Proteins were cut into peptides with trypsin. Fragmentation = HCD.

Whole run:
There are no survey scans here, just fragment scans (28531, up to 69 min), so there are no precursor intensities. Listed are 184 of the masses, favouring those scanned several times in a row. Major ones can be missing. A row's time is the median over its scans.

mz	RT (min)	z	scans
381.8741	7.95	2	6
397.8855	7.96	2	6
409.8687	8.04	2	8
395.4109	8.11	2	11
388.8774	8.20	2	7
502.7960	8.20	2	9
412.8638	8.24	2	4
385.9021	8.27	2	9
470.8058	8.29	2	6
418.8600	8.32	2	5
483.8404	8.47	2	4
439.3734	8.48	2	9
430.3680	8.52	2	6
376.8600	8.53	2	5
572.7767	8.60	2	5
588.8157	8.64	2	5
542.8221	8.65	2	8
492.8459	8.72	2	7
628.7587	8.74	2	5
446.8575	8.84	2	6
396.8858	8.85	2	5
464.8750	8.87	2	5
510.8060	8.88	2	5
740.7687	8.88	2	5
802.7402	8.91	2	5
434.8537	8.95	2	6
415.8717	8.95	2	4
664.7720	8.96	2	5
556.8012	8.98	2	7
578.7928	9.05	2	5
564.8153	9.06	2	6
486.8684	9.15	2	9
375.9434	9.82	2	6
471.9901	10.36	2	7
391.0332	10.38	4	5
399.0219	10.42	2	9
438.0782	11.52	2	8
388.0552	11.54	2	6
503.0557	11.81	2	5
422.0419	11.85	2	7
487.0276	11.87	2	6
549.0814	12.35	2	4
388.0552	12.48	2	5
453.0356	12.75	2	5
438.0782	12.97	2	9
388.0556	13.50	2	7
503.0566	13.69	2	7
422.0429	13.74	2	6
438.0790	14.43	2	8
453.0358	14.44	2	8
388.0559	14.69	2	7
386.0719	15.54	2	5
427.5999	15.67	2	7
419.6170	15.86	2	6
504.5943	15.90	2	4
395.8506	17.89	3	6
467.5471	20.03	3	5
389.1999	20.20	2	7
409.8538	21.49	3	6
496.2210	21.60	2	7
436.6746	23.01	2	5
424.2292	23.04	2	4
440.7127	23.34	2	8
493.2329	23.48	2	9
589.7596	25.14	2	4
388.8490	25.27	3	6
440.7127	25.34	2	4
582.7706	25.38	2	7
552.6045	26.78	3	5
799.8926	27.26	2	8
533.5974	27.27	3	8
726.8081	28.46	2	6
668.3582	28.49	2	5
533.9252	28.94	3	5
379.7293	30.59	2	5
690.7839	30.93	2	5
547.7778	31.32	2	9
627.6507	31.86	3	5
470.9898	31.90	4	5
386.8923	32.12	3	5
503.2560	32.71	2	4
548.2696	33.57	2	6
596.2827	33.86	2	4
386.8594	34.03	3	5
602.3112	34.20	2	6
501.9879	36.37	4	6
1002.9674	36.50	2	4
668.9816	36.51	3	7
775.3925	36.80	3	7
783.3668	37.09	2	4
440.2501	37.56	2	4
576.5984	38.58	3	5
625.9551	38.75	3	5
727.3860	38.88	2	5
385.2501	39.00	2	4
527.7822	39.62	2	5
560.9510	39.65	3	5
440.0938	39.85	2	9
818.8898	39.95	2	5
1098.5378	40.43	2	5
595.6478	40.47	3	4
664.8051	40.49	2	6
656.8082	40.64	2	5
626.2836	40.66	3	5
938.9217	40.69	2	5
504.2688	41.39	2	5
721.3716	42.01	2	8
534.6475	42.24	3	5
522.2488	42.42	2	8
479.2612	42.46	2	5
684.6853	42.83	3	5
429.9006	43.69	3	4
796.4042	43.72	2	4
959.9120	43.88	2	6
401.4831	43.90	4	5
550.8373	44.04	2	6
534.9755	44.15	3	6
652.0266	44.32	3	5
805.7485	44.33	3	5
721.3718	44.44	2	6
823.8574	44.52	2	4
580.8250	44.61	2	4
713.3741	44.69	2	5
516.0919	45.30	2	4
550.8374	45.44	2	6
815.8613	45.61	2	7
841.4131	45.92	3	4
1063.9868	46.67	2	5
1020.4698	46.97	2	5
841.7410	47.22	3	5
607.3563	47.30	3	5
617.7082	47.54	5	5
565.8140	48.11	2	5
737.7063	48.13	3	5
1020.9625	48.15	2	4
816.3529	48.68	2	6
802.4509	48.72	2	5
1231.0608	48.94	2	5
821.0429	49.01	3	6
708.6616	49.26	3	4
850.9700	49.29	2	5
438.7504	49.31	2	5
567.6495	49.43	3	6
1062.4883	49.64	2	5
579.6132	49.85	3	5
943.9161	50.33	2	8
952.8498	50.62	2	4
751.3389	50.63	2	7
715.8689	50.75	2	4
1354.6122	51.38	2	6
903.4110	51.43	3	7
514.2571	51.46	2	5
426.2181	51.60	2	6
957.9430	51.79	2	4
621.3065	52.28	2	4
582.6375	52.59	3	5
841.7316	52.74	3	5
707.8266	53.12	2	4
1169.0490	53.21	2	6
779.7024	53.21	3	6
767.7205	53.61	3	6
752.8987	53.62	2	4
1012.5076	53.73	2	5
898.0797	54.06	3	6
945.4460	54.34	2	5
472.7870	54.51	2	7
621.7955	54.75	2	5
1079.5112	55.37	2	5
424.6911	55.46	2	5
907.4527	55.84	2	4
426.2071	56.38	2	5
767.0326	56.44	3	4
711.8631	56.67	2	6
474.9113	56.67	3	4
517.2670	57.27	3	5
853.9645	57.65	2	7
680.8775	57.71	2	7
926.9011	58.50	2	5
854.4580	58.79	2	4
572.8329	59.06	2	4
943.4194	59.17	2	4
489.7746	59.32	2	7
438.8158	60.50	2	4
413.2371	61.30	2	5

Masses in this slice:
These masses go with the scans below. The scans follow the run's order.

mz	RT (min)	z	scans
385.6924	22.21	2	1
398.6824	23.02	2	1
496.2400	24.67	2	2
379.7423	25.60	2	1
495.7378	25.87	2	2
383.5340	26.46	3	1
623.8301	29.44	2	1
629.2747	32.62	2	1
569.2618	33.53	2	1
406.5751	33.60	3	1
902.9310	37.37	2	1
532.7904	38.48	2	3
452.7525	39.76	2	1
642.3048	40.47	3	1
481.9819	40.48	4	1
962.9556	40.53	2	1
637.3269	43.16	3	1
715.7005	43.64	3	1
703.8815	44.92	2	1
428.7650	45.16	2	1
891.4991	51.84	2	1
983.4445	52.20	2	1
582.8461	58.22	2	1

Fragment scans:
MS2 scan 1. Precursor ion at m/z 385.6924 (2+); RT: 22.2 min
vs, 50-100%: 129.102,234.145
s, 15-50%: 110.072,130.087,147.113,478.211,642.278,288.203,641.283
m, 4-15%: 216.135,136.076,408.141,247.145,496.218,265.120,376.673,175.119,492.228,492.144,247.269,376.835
Marked peaks: 147.113 is y1 +K, 642.278 is y6, 129.102 is y1-H2O, 130.087 is y1-NH3, 492.228 is b5-NH3, 110.072 is imm(H)
ID: KHGEGDK
Reliability: about even, 55%

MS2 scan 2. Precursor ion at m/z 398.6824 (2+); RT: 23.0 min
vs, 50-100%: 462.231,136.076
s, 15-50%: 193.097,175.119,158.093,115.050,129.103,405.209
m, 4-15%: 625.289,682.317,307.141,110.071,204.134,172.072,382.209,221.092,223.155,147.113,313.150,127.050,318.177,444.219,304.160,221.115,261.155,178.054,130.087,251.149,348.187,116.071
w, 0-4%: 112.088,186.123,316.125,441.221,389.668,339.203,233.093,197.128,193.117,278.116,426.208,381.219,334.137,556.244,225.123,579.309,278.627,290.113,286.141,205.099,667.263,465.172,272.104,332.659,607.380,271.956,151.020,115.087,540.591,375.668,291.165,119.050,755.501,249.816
Marked peaks: 147.113 is y1 +K, 204.134 is y2 +G, 261.155 is y3 +G, 318.177 is y4 +G, 405.209 is y5 +S, 462.231 is y6 +G, 625.289 is y7 +Y, 313.150 is y7 2+, 682.317 is y8 +G, 115.050 is b2 +GG, 172.072 is b3 +G, 129.103 is y1-H2O, 130.087 is y1-NH3, 186.123 is y2-H2O, 444.219 is y6-H2O, 332.659 is y8-H2O 2+, 193.097 is internal GY-CO, 221.092 is internal GY, 278.116 is internal GGY, 136.076 is imm(Y)
ID: GGGYGSGGGK
Reliability: almost certain, 99%

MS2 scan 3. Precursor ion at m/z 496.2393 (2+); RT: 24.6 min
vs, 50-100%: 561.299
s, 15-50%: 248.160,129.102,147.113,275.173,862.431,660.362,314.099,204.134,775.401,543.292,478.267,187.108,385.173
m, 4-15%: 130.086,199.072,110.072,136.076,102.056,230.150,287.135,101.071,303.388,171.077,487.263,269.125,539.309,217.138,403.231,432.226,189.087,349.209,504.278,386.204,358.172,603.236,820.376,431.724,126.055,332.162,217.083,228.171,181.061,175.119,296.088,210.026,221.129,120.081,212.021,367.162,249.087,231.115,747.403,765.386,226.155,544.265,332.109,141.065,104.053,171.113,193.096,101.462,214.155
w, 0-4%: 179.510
Marked peaks: 147.113 is y1 +K, 204.134 is y2 +G, 275.173 is y3 +A, 403.231 is y4 +Q, 504.278 is y5 +T, 561.299 is y6 +G, 660.362 is y7 +V, 775.401 is y8 +D, 862.431 is y9 +S, 431.724 is y9 2+, 217.083 is b2 +ES, 332.109 is b3 +D, 129.102 is y1-H2O, 130.086 is y1-NH3, 187.108 is y2-NH3, 386.204 is y4-NH3, 543.292 is y6-H2O, 544.265 is y6-NH3, 199.072 is b2-H2O, 314.099 is b3-H2O, 102.056 is a1, 189.087 is a2, 269.125 is internal GTQ-H2O, 287.135 is internal GTQ, 358.172 is internal GTQA, 101.071 is imm(Q)
ID: ESDVGTQAGK
Reliability: almost certain, 99%

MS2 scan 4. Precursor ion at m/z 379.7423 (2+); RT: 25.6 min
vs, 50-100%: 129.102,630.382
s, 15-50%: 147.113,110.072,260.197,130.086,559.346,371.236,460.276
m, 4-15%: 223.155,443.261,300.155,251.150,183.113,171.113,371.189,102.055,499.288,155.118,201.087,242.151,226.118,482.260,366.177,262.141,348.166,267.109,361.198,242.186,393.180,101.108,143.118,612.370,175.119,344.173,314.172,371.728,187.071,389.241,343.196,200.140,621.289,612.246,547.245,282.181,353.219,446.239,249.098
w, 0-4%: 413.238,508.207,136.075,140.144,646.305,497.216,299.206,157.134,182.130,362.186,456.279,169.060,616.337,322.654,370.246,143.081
Marked peaks: 147.113 is y1 +K, 260.197 is y2 +L, 389.241 is y3 +E, 460.276 is y4 +A, 559.346 is y5 +V, 630.382 is y6 +A, 200.140 is b2 +KA, 299.206 is b3 +V, 370.246 is b4 +A, 499.288 is b5 +E, 612.370 is b6 +L, 129.102 is y1-H2O, 130.086 is y1-NH3, 242.186 is y2-H2O, 182.130 is b2-H2O, 183.113 is b2-NH3, 282.181 is b3-NH3, 353.219 is b4-NH3, 482.260 is b5-NH3, 101.108 is a1, 143.118 is internal AV-CO, 171.113 is internal AV, 201.087 is internal AE, 242.151 is internal AVA, 300.155 is internal VAE, 314.172 is internal AEL, 413.238 is internal VAEL, 102.055 is imm(E)
ID: KAVAELK
Reliability: almost certain, 99%

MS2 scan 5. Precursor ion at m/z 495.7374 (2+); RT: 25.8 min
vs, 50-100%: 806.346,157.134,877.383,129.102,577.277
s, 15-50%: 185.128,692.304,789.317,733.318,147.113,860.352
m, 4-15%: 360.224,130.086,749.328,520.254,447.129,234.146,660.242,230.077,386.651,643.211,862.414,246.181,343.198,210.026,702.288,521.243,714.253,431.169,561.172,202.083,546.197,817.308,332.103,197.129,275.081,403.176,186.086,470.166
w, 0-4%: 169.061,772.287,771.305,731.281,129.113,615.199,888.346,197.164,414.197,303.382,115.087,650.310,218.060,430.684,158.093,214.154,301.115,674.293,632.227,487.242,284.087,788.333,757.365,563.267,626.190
Marked peaks: 147.113 is y1 +K, 246.181 is y2 +V, 360.224 is y3 +N, 520.254 is y4 +C[Carbamidomethyl], 577.277 is y5 +G, 692.304 is y6 +D, 806.346 is y7 +N, 877.383 is y8 +A, 185.128 is b2 +LA, 414.197 is b4 +ND, 129.102 is y1-H2O, 130.086 is y1-NH3, 343.198 is y3-NH3, 674.293 is y6-H2O, 788.333 is y7-H2O, 789.317 is y7-NH3, 860.352 is y8-NH3, 430.684 is y8-NH3 2+, 157.134 is a2, 158.093 is internal AN-CO, 186.086 is internal AN, 202.083 is internal ND-CO, 218.060 is internal GC[Carbamidomethyl], 230.077 is internal ND, 275.081 is internal C[Carbamidomethyl]N, 301.115 is internal AND, 332.103 is internal GC[Carbamidomethyl]N, 431.169 is internal GC[Carbamidomethyl]NV, 447.129 is internal NDGC[Carbamidomethyl]
ID: LANDGC[Carbamidomethyl]NVK
Reliability: almost certain, 99%

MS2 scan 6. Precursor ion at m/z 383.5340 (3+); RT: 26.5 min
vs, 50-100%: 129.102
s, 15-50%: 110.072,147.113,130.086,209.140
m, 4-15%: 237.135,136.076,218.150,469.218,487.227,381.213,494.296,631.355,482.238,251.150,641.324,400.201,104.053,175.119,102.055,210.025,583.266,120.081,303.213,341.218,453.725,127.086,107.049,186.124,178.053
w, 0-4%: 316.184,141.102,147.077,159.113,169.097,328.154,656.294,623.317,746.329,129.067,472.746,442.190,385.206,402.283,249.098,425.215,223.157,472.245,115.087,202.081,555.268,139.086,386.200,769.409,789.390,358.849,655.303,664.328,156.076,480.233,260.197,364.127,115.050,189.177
Marked peaks: 147.113 is y1 +K, 218.150 is y2 +A, 381.213 is y3 +Y, 494.296 is y4 +L, 631.355 is y5 +H, 316.184 is y5 2+, 425.215 is y7 2+ +SM, 453.725 is y8 2+ +G, 482.238 is y9 2+ +G, 186.124 is b2 +GK, 655.303 is b7, 328.154 is b7 2+, 129.102 is y1-H2O, 130.086 is y1-NH3, 169.097 is b2-NH3, 202.081 is internal GGS, 104.053 is imm(M), 110.072 is imm(H), 136.076 is imm(Y)
ID: GKGGSMHLYAK
Reliability: almost certain, 99%

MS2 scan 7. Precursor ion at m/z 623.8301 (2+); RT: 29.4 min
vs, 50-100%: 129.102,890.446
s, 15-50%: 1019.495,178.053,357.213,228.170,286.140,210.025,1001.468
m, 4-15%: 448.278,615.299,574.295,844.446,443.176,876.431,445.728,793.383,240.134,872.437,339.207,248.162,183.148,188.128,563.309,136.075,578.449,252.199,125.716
Marked peaks: 248.162 is y2 +TK, 448.278 is y4 +SL, 563.309 is y5 +D, 793.383 is y7 +TE, 890.446 is y8 +P, 445.728 is y8 2+, 1019.495 is y9 +E, 574.295 is y10 2+ +K, 228.170 is b2 +VK, 357.213 is b3 +E, 129.102 is y1-H2O, 872.437 is y8-H2O, 1001.468 is y9-H2O, 339.207 is b3-H2O, 443.176 is internal PTED
ID: VKEPTEDSLTK
Reliability: almost certain, 99%

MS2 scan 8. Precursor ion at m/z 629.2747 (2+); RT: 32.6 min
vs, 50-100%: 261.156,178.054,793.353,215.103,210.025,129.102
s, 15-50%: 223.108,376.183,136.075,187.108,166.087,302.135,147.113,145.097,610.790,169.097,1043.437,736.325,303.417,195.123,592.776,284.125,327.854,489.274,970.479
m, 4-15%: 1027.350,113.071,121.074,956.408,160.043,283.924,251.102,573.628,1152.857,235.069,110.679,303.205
Marked peaks: 147.113 is y1 +K, 261.156 is y2 +N, 376.183 is y3 +N[Deamidated], 736.325 is y6 +SC[Carbamidomethyl]L, 793.353 is y7 +G, 956.408 is y8 +Y, 1043.437 is y9 +S, 215.103 is b2 +VD, 302.135 is b3 +S, 129.102 is y1-H2O, 284.125 is b3-H2O, 187.108 is a2, 223.108 is internal SY-CO, 251.102 is internal SY, 136.075 is imm(Y)
ID: VDSYGSC[Carbamidomethyl]LN[Deamidated]NK
Reliability: highly likely, 95%
Could also be: VDSYGSC[Carbamidomethyl]LNN[Deamidated]K, less likely, 5%
These differ only in where the modification sits.

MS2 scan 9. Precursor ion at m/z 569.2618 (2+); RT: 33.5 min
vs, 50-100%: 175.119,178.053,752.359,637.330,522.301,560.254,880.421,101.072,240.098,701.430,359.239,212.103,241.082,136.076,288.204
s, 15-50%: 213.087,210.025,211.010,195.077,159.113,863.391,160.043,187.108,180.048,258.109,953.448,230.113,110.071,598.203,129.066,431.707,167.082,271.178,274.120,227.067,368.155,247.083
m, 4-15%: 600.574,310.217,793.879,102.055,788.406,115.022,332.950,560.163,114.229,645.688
Marked peaks: 175.119 is y1 +R, 288.204 is y2 +L, 359.239 is y3 +A, 522.301 is y4 +Y, 637.330 is y5 +D, 752.359 is y6 +D, 880.421 is y7 +Q, 258.109 is b2 +QE, 271.178 is y2-NH3, 863.391 is y7-NH3, 431.707 is y7-H2O 2+, 240.098 is b2-H2O, 241.082 is b2-NH3, 368.155 is b3-H2O, 598.203 is b5-H2O, 101.072 is a1, 230.113 is a2, 560.254 is precursor-H2O 2+, 102.055 is imm(E), 136.076 is imm(Y)
ID: QEQDDYALR
Reliability: almost certain, 99%

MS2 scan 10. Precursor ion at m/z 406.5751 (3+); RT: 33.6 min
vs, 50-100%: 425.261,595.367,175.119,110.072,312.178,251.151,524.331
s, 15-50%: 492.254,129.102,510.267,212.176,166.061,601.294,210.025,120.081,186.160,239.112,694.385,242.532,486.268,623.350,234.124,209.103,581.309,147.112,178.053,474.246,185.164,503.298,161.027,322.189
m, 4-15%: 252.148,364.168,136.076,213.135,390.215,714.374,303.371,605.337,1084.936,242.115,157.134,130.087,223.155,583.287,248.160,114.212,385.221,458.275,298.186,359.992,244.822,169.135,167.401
Marked peaks: 175.119 is y1 +R, 312.178 is y2 +H, 425.261 is y3 +L, 213.135 is y3 2+, 524.331 is y4 +V, 595.367 is y5 +A, 298.186 is y5 2+, 251.151 is b2 +IH, 322.189 is b3 +A, 510.267 is b5 +ST, 623.350 is b6 +L, 694.385 is b7 +A, 492.254 is b5-H2O, 605.337 is b6-H2O, 223.155 is a2, 209.103 is internal HA, 110.072 is imm(H)
ID: IHASTLAVLHR
Reliability: almost certain, 99%

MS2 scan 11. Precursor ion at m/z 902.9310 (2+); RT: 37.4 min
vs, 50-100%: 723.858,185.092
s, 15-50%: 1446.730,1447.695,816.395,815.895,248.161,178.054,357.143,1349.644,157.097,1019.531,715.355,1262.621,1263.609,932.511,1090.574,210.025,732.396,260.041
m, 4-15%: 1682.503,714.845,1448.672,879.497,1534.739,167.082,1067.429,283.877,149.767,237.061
Marked peaks: 248.161 is y2 +TK, 732.396 is y6, 932.511 is y8 +SL, 1019.531 is y9 +S, 1090.574 is y10 +A, 1262.621 is y12 +GD, 1349.644 is y13 +S, 1446.730 is y14 +P, 723.858 is y14 2+, 815.895 is y16 2+ +PS, 715.355 is y6-NH3, 714.845 is y14-H2O 2+, 157.097 is internal SP-CO, 167.082 is internal SP-H2O, 185.092 is internal SP, 357.143 is internal PSGD, 816.395 is y16 2+ isotope
ID: SSPSPSGDASSLNQEITK
Reliability: almost certain, 99%

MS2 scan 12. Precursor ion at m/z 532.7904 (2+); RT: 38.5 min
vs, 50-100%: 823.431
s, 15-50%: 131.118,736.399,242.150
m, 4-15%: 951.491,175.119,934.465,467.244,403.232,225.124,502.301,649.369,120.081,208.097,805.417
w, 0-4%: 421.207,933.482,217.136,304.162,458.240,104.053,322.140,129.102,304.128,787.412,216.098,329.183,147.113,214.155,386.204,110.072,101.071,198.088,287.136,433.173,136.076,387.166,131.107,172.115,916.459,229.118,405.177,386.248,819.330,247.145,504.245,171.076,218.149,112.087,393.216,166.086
Marked peaks: 175.119 is y1 +R, 304.162 is y2 +E, 403.232 is y3 +V, 502.301 is y4 +V, 649.369 is y5 +F, 736.399 is y6 +S, 823.431 is y7 +S, 951.491 is y8 +Q, 242.150 is b2 +IQ, 329.183 is b3 +S, 287.136 is y2-NH3, 386.204 is y3-NH3, 805.417 is y7-H2O, 933.482 is y8-H2O, 934.465 is y8-NH3, 467.244 is y8-H2O 2+, 225.124 is b2-NH3, 214.155 is a2, 198.088 is internal QS-H2O, 216.098 is internal QS, 229.118 is internal VE, 247.145 is internal FV, 304.128 is internal SSF-H2O, 322.140 is internal SSF, 421.207 is internal SSFV, 101.071 is imm(Q), 112.087 is imm(R-NH3), 120.081 is imm(F)
ID: IQSSFVVER
Reliability: almost certain, 99%

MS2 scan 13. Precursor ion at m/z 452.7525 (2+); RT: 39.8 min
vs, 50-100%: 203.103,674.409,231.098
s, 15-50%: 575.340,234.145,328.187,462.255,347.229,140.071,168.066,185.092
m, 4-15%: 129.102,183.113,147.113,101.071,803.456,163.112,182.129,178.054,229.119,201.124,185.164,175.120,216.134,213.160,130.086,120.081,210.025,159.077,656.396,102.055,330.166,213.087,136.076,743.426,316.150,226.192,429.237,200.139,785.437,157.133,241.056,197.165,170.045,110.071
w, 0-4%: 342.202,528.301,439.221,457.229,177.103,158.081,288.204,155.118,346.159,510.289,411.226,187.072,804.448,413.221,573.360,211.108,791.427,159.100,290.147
Marked peaks: 147.113 is y1 +K, 234.145 is y2 +S, 347.229 is y3 +L, 462.255 is y4 +D, 575.340 is y5 +L, 674.409 is y6 +V, 803.456 is y7 +E, 231.098 is b2 +TE, 330.166 is b3 +V, 129.102 is y1-H2O, 130.086 is y1-NH3, 216.134 is y2-H2O, 656.396 is y6-H2O, 785.437 is y7-H2O, 213.087 is b2-H2O, 203.103 is a2, 183.113 is internal LS-H2O, 185.164 is internal VL-CO, 201.124 is internal LS, 211.108 is internal EV-H2O, 213.160 is internal VL, 229.119 is internal EV, 316.150 is internal DLS, 328.187 is internal VLD, 342.202 is internal EVL, 429.237 is internal LDLS, 457.229 is internal EVLD, 102.055 is imm(E)
ID: TEVLDLSK
Reliability: almost certain, 99%

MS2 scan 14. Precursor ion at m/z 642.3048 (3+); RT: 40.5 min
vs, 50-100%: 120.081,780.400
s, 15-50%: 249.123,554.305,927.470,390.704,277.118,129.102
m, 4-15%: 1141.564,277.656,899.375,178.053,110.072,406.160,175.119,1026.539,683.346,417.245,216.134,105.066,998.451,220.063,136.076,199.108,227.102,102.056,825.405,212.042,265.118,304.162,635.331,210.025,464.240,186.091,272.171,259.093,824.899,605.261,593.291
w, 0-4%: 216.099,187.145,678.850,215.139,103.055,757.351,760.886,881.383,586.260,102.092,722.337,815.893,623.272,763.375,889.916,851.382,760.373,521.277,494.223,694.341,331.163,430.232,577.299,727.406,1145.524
Marked peaks: 175.119 is y1 +R, 304.162 is y2 +E, 417.245 is y3 +L, 554.305 is y4 +H, 277.656 is y4 2+, 683.346 is y5 +E, 780.400 is y6 +P, 390.704 is y6 2+, 927.470 is y7 +F, 464.240 is y7 2+, 1026.539 is y8 +V, 1141.564 is y9 +D, 635.331 is y10 2+ +K, 678.850 is y11 2+ +S, 760.373 is y12 2+ +Y, 824.899 is y13 2+ +E, 277.118 is b2 +FE, 406.160 is b3 +E, 899.375 is b7, 998.451 is b8 +V, 1145.524 is b9 +F, 763.375 is y6-NH3, 815.893 is y13-H2O 2+, 249.123 is a2, 199.108 is internal PE-CO, 216.134 is internal SK, 227.102 is internal PE, 259.093 is internal EE, 331.163 is internal SKD, 430.232 is internal SKDV, 494.223 is internal YSKD, 102.056 is imm(E), 110.072 is imm(H), 120.081 is imm(F), 136.076 is imm(Y), 825.405 is y13 2+ isotope
ID: FEEYSKDVFPEHLER
Reliability: almost certain, 99%

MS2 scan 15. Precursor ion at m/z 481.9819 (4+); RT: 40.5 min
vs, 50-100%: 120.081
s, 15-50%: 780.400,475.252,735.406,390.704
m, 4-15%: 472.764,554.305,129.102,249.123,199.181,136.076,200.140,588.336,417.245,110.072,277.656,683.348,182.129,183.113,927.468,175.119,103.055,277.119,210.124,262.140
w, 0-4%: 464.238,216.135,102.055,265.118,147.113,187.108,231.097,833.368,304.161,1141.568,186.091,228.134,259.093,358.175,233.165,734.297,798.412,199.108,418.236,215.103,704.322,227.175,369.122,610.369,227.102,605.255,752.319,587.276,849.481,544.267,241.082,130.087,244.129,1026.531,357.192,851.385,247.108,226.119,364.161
The same neutral mass as scan 14, at another charge and at about the same time. The peaks in common include that scan's y4 2+, y5, y6, y6 2+, y7, y7 2+, y8 and y9.
Marked peaks: 175.119 is y1 +R, 304.161 is y2 +E, 417.245 is y3 +L, 554.305 is y4 +H, 277.656 is y4 2+, 683.348 is y5 +E, 780.400 is y6 +P, 390.704 is y6 2+, 927.468 is y7 +F, 464.238 is y7 2+, 1026.531 is y8 +V, 1141.568 is y9 +D, 277.119 is b2 +FE, 249.123 is a2, 187.108 is internal DV-CO, 199.108 is internal PE-CO, 215.103 is internal DV, 216.135 is internal SK, 227.102 is internal PE, 231.097 is internal EE-CO, 241.082 is internal EE-H2O, 244.129 is internal KD, 259.093 is internal EE, 364.161 is internal PEH, 102.055 is imm(E), 110.072 is imm(H), 120.081 is imm(F), 136.076 is imm(Y)
ID: FEEYSKDVFPEHLER
Reliability: almost certain, 99%

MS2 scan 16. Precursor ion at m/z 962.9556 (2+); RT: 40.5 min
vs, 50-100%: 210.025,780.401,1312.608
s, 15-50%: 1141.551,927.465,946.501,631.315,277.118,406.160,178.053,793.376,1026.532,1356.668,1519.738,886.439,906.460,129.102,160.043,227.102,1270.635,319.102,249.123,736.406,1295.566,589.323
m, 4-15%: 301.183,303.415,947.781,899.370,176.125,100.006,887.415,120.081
The same neutral mass as scan 15, at another charge and at about the same time. Recurring here: scan 15's b2, y6, y7, y8 and y9.
Marked peaks: 780.401 is y6, 927.465 is y7 +F, 1026.532 is y8 +V, 1141.551 is y9 +D, 1356.668 is y11 +SK, 1519.738 is y12 +Y, 277.118 is b2 +FE, 406.160 is b3 +E, 899.370 is b7, 249.123 is a2, 120.081 is imm(F)
ID: FEEYSKDVFPEHLER
Reliability: almost certain, 99%

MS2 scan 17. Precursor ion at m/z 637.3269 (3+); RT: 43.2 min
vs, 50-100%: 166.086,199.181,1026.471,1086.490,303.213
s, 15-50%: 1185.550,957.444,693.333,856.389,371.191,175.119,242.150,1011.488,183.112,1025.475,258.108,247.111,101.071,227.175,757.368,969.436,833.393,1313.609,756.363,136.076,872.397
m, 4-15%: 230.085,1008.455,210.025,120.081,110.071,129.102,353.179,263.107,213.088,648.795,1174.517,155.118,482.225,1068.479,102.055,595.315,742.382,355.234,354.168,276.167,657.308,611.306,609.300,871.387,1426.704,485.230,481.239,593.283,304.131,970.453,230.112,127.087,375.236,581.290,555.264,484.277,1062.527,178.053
Marked peaks: 175.119 is y1 +R, 303.213 is y2 +K, 693.333 is y6, 856.389 is y7 +Y, 957.444 is y8 +T, 1086.490 is y9 +E, 1185.550 is y10 +V, 593.283 is y10 2+, 1313.609 is y11 +Q, 657.308 is y11 2+, 1426.704 is y12 +L, 227.175 is b2 +II, 355.234 is b3 +Q, 484.277 is b4 +E, 1068.479 is y9-H2O, 648.795 is y11-NH3 2+, 833.393 is y14-H2O 2+, 199.181 is a2, 230.112 is internal QE-CO, 242.150 is internal IQ, 258.108 is internal QE, 353.179 is internal IQE-H2O, 371.191 is internal IQE, 101.071 is imm(Q), 102.055 is imm(E), 136.076 is imm(Y)
ID: IIQELQVETYGSMDKR
Reliability: almost certain, 99%

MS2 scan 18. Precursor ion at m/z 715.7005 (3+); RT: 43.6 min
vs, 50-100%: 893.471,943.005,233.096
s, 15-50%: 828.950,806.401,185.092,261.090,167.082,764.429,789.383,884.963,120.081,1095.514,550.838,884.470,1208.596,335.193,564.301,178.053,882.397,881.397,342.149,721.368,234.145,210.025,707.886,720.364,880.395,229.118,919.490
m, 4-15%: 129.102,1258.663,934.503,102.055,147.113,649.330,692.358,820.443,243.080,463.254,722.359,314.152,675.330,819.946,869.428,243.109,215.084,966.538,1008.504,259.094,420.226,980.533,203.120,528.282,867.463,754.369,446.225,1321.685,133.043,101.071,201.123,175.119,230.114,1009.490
Marked peaks: 147.113 is y1 +K, 234.145 is y2 +S, 335.193 is y3 +T, 463.254 is y4 +Q, 564.301 is y5 +T, 692.358 is y6 +Q, 806.401 is y7 +N, 919.490 is y8 +I, 1258.663 is y11 +PEI, 707.886 is y12 2+ +R, 764.429 is y13 2+ +L, 828.950 is y14 2+ +E, 893.471 is y15 2+ +E, 943.005 is y16 2+ +V, 261.090 is b2 +EM, 129.102 is y1-H2O, 446.225 is y4-NH3, 675.330 is y6-NH3, 819.946 is y14-H2O 2+, 820.443 is y14-NH3 2+, 884.470 is y15-H2O 2+, 884.963 is y15-NH3 2+, 243.080 is b2-H2O, 342.149 is b3-H2O, 1095.514 is b9-H2O, 1208.596 is b10-H2O, 1321.685 is b11-H2O, 102.055 is a1, 233.096 is a2, 201.123 is internal VE-CO, 229.118 is internal VE, 230.114 is internal QT, 243.109 is internal NQ, 259.094 is internal EE, 528.282 is internal EELR, 101.071 is imm(Q)
ID: EMVEELRPEIINQTQTSK
Reliability: almost certain, 99%

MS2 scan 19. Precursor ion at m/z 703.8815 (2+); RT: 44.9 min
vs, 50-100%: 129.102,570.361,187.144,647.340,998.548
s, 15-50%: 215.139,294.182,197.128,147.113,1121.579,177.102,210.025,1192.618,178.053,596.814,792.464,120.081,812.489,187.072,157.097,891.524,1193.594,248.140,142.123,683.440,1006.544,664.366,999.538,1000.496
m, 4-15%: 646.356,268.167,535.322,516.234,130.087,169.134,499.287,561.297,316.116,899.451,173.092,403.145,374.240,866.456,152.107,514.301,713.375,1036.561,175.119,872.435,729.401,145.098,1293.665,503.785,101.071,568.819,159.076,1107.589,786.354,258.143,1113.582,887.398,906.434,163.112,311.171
Marked peaks: 147.113 is y1 +K, 294.182 is y2 +F, 535.322 is y4 +QI, 664.366 is y5 +E, 792.464 is y6 +K, 891.524 is y7 +V, 1006.544 is y8 +D, 503.785 is y8 2+, 1121.579 is y9 +D, 561.297 is y9 2+, 1192.618 is y10 +A, 596.814 is y10 2+, 1293.665 is y11 +T, 647.340 is y11 2+, 215.139 is b2 +LT, 516.234 is b5 +ADD, 872.435 is b8 +VKE, 1000.496 is b9 +Q, 1113.582 is b10 +I, 129.102 is y1-H2O, 130.087 is y1-NH3, 646.356 is y5-H2O, 197.128 is b2-H2O, 268.167 is b3-H2O, 187.144 is a2, 145.098 is internal TA-CO, 159.076 is internal AD-CO, 173.092 is internal TA, 187.072 is internal AD, 258.143 is internal KE, 403.145 is internal TADD, 499.287 is internal KEQI, 101.071 is imm(Q), 120.081 is imm(F)
ID: LTADDVKEQIFK
Reliability: almost certain, 99%

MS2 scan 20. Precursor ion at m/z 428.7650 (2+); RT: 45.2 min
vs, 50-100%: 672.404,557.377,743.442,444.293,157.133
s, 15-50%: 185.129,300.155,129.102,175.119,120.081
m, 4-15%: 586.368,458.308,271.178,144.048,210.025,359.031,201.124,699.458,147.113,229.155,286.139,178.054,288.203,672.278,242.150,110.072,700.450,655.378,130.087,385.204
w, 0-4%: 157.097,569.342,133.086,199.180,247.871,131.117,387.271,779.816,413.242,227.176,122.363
Marked peaks: 175.119 is y1 +R, 288.203 is y2 +L, 387.271 is y3 +V, 444.293 is y4 +G, 557.377 is y5 +L, 672.404 is y6 +D, 743.442 is y7 +A, 185.129 is b2 +LA, 300.155 is b3 +D, 413.242 is b4 +L, 271.178 is y2-NH3, 655.378 is y6-NH3, 157.133 is a2, 129.102 is internal GV-CO, 157.097 is internal GV, 286.139 is internal DLG
ID: LADLGVLR
Reliability: almost certain, 99%

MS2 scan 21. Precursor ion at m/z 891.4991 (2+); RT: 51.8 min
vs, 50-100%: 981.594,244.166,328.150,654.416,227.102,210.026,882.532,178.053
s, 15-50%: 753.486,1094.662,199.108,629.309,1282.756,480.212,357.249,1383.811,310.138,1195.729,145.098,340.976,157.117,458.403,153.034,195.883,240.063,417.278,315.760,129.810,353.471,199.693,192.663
Marked peaks: 244.166 is y2 +PK, 357.249 is y3 +L, 654.416 is y6 +PTV, 753.486 is y7 +V, 882.532 is y8 +E, 981.594 is y9 +V, 1195.729 is y11 +TI, 1282.756 is y12 +S, 1383.811 is y13 +T, 145.098 is a2, 199.108 is internal PT, 227.102 is internal PE, 310.138 is internal PET-H2O, 328.150 is internal PET, 629.309 is internal PETSTI
ID: TAPETSTIVEVPTVLPK
Reliability: almost certain, 99%

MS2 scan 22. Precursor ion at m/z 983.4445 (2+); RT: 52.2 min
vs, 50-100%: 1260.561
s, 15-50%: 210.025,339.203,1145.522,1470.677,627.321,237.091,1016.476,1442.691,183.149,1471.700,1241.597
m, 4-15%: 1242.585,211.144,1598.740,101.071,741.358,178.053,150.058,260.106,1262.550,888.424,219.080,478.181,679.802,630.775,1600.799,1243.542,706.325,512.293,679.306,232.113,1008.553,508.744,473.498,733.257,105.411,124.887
Marked peaks: 150.058 is y1 +M, 237.091 is y2 +S, 706.325 is y6, 512.293 is b4, 627.321 is b5 +D, 741.358 is b6 +N, 888.424 is b7 +F, 1016.476 is b8 +Q, 508.744 is b8 2+, 1145.522 is b9 +E, 1260.561 is b10 +D, 630.775 is b10 2+, 679.306 is b11 2+ +P, 1470.677 is b12 +I, 1598.740 is b13 +Q, 219.080 is y2-H2O, 478.181 is y4-H2O, 1243.542 is b10-NH3, 1442.691 is a12, 183.149 is internal PI-CO, 211.144 is internal PI, 260.106 is internal QM, 101.071 is imm(Q), 679.802 is b11 2+ isotope
ID: RNLQDNFQEDPIQMSM
Reliability: almost certain, 99%

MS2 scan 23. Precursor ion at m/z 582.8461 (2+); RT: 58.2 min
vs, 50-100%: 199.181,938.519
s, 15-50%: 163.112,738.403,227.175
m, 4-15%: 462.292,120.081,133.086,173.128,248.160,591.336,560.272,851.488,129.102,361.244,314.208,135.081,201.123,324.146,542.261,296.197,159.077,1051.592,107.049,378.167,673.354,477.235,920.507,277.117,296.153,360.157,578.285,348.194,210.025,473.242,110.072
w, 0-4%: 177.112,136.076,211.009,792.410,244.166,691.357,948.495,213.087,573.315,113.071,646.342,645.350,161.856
Marked peaks: 248.160 is y2 +TK, 361.244 is y3 +L, 462.292 is y4 +T, 591.336 is y5 +E, 738.403 is y6 +F, 851.488 is y7 +L, 938.519 is y8 +S, 227.175 is b2 +LI, 314.208 is b3 +S, 129.102 is y1-H2O, 920.507 is y8-H2O, 296.197 is b3-H2O, 199.181 is a2, 173.128 is internal IS-CO, 201.123 is internal IS, 277.117 is internal FE, 348.194 is internal SLF, 360.157 is internal FET-H2O, 378.167 is internal FET, 477.235 is internal SLFE, 120.081 is imm(F)
ID: LISLFETLTK
Reliability: almost certain, 99%

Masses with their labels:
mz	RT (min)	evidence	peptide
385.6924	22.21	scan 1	KHGEGDK (uncertain)
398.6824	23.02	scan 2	GGGYGSGGGK
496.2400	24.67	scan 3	ESDVGTQAGK
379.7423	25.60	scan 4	KAVAELK
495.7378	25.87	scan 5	LANDGC[Carbamidomethyl]NVK
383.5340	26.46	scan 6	GKGGSMHLYAK
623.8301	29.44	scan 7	VKEPTEDSLTK
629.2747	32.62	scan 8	VDSYGSC[Carbamidomethyl]LN[Deamidated]NK (site uncertain)
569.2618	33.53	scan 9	QEQDDYALR
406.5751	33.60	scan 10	IHASTLAVLHR
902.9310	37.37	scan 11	SSPSPSGDASSLNQEITK
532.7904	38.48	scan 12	IQSSFVVER
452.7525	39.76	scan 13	TEVLDLSK
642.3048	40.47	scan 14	FEEYSKDVFPEHLER
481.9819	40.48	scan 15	FEEYSKDVFPEHLER
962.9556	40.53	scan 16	FEEYSKDVFPEHLER
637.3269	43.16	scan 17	IIQELQVETYGSMDKR
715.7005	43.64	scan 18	EMVEELRPEIINQTQTSK
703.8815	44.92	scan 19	LTADDVKEQIFK
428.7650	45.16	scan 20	LADLGVLR
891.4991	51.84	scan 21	TAPETSTIVEVPTVLPK
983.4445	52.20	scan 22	RNLQDNFQEDPIQMSM
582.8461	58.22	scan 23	LISLFETLTK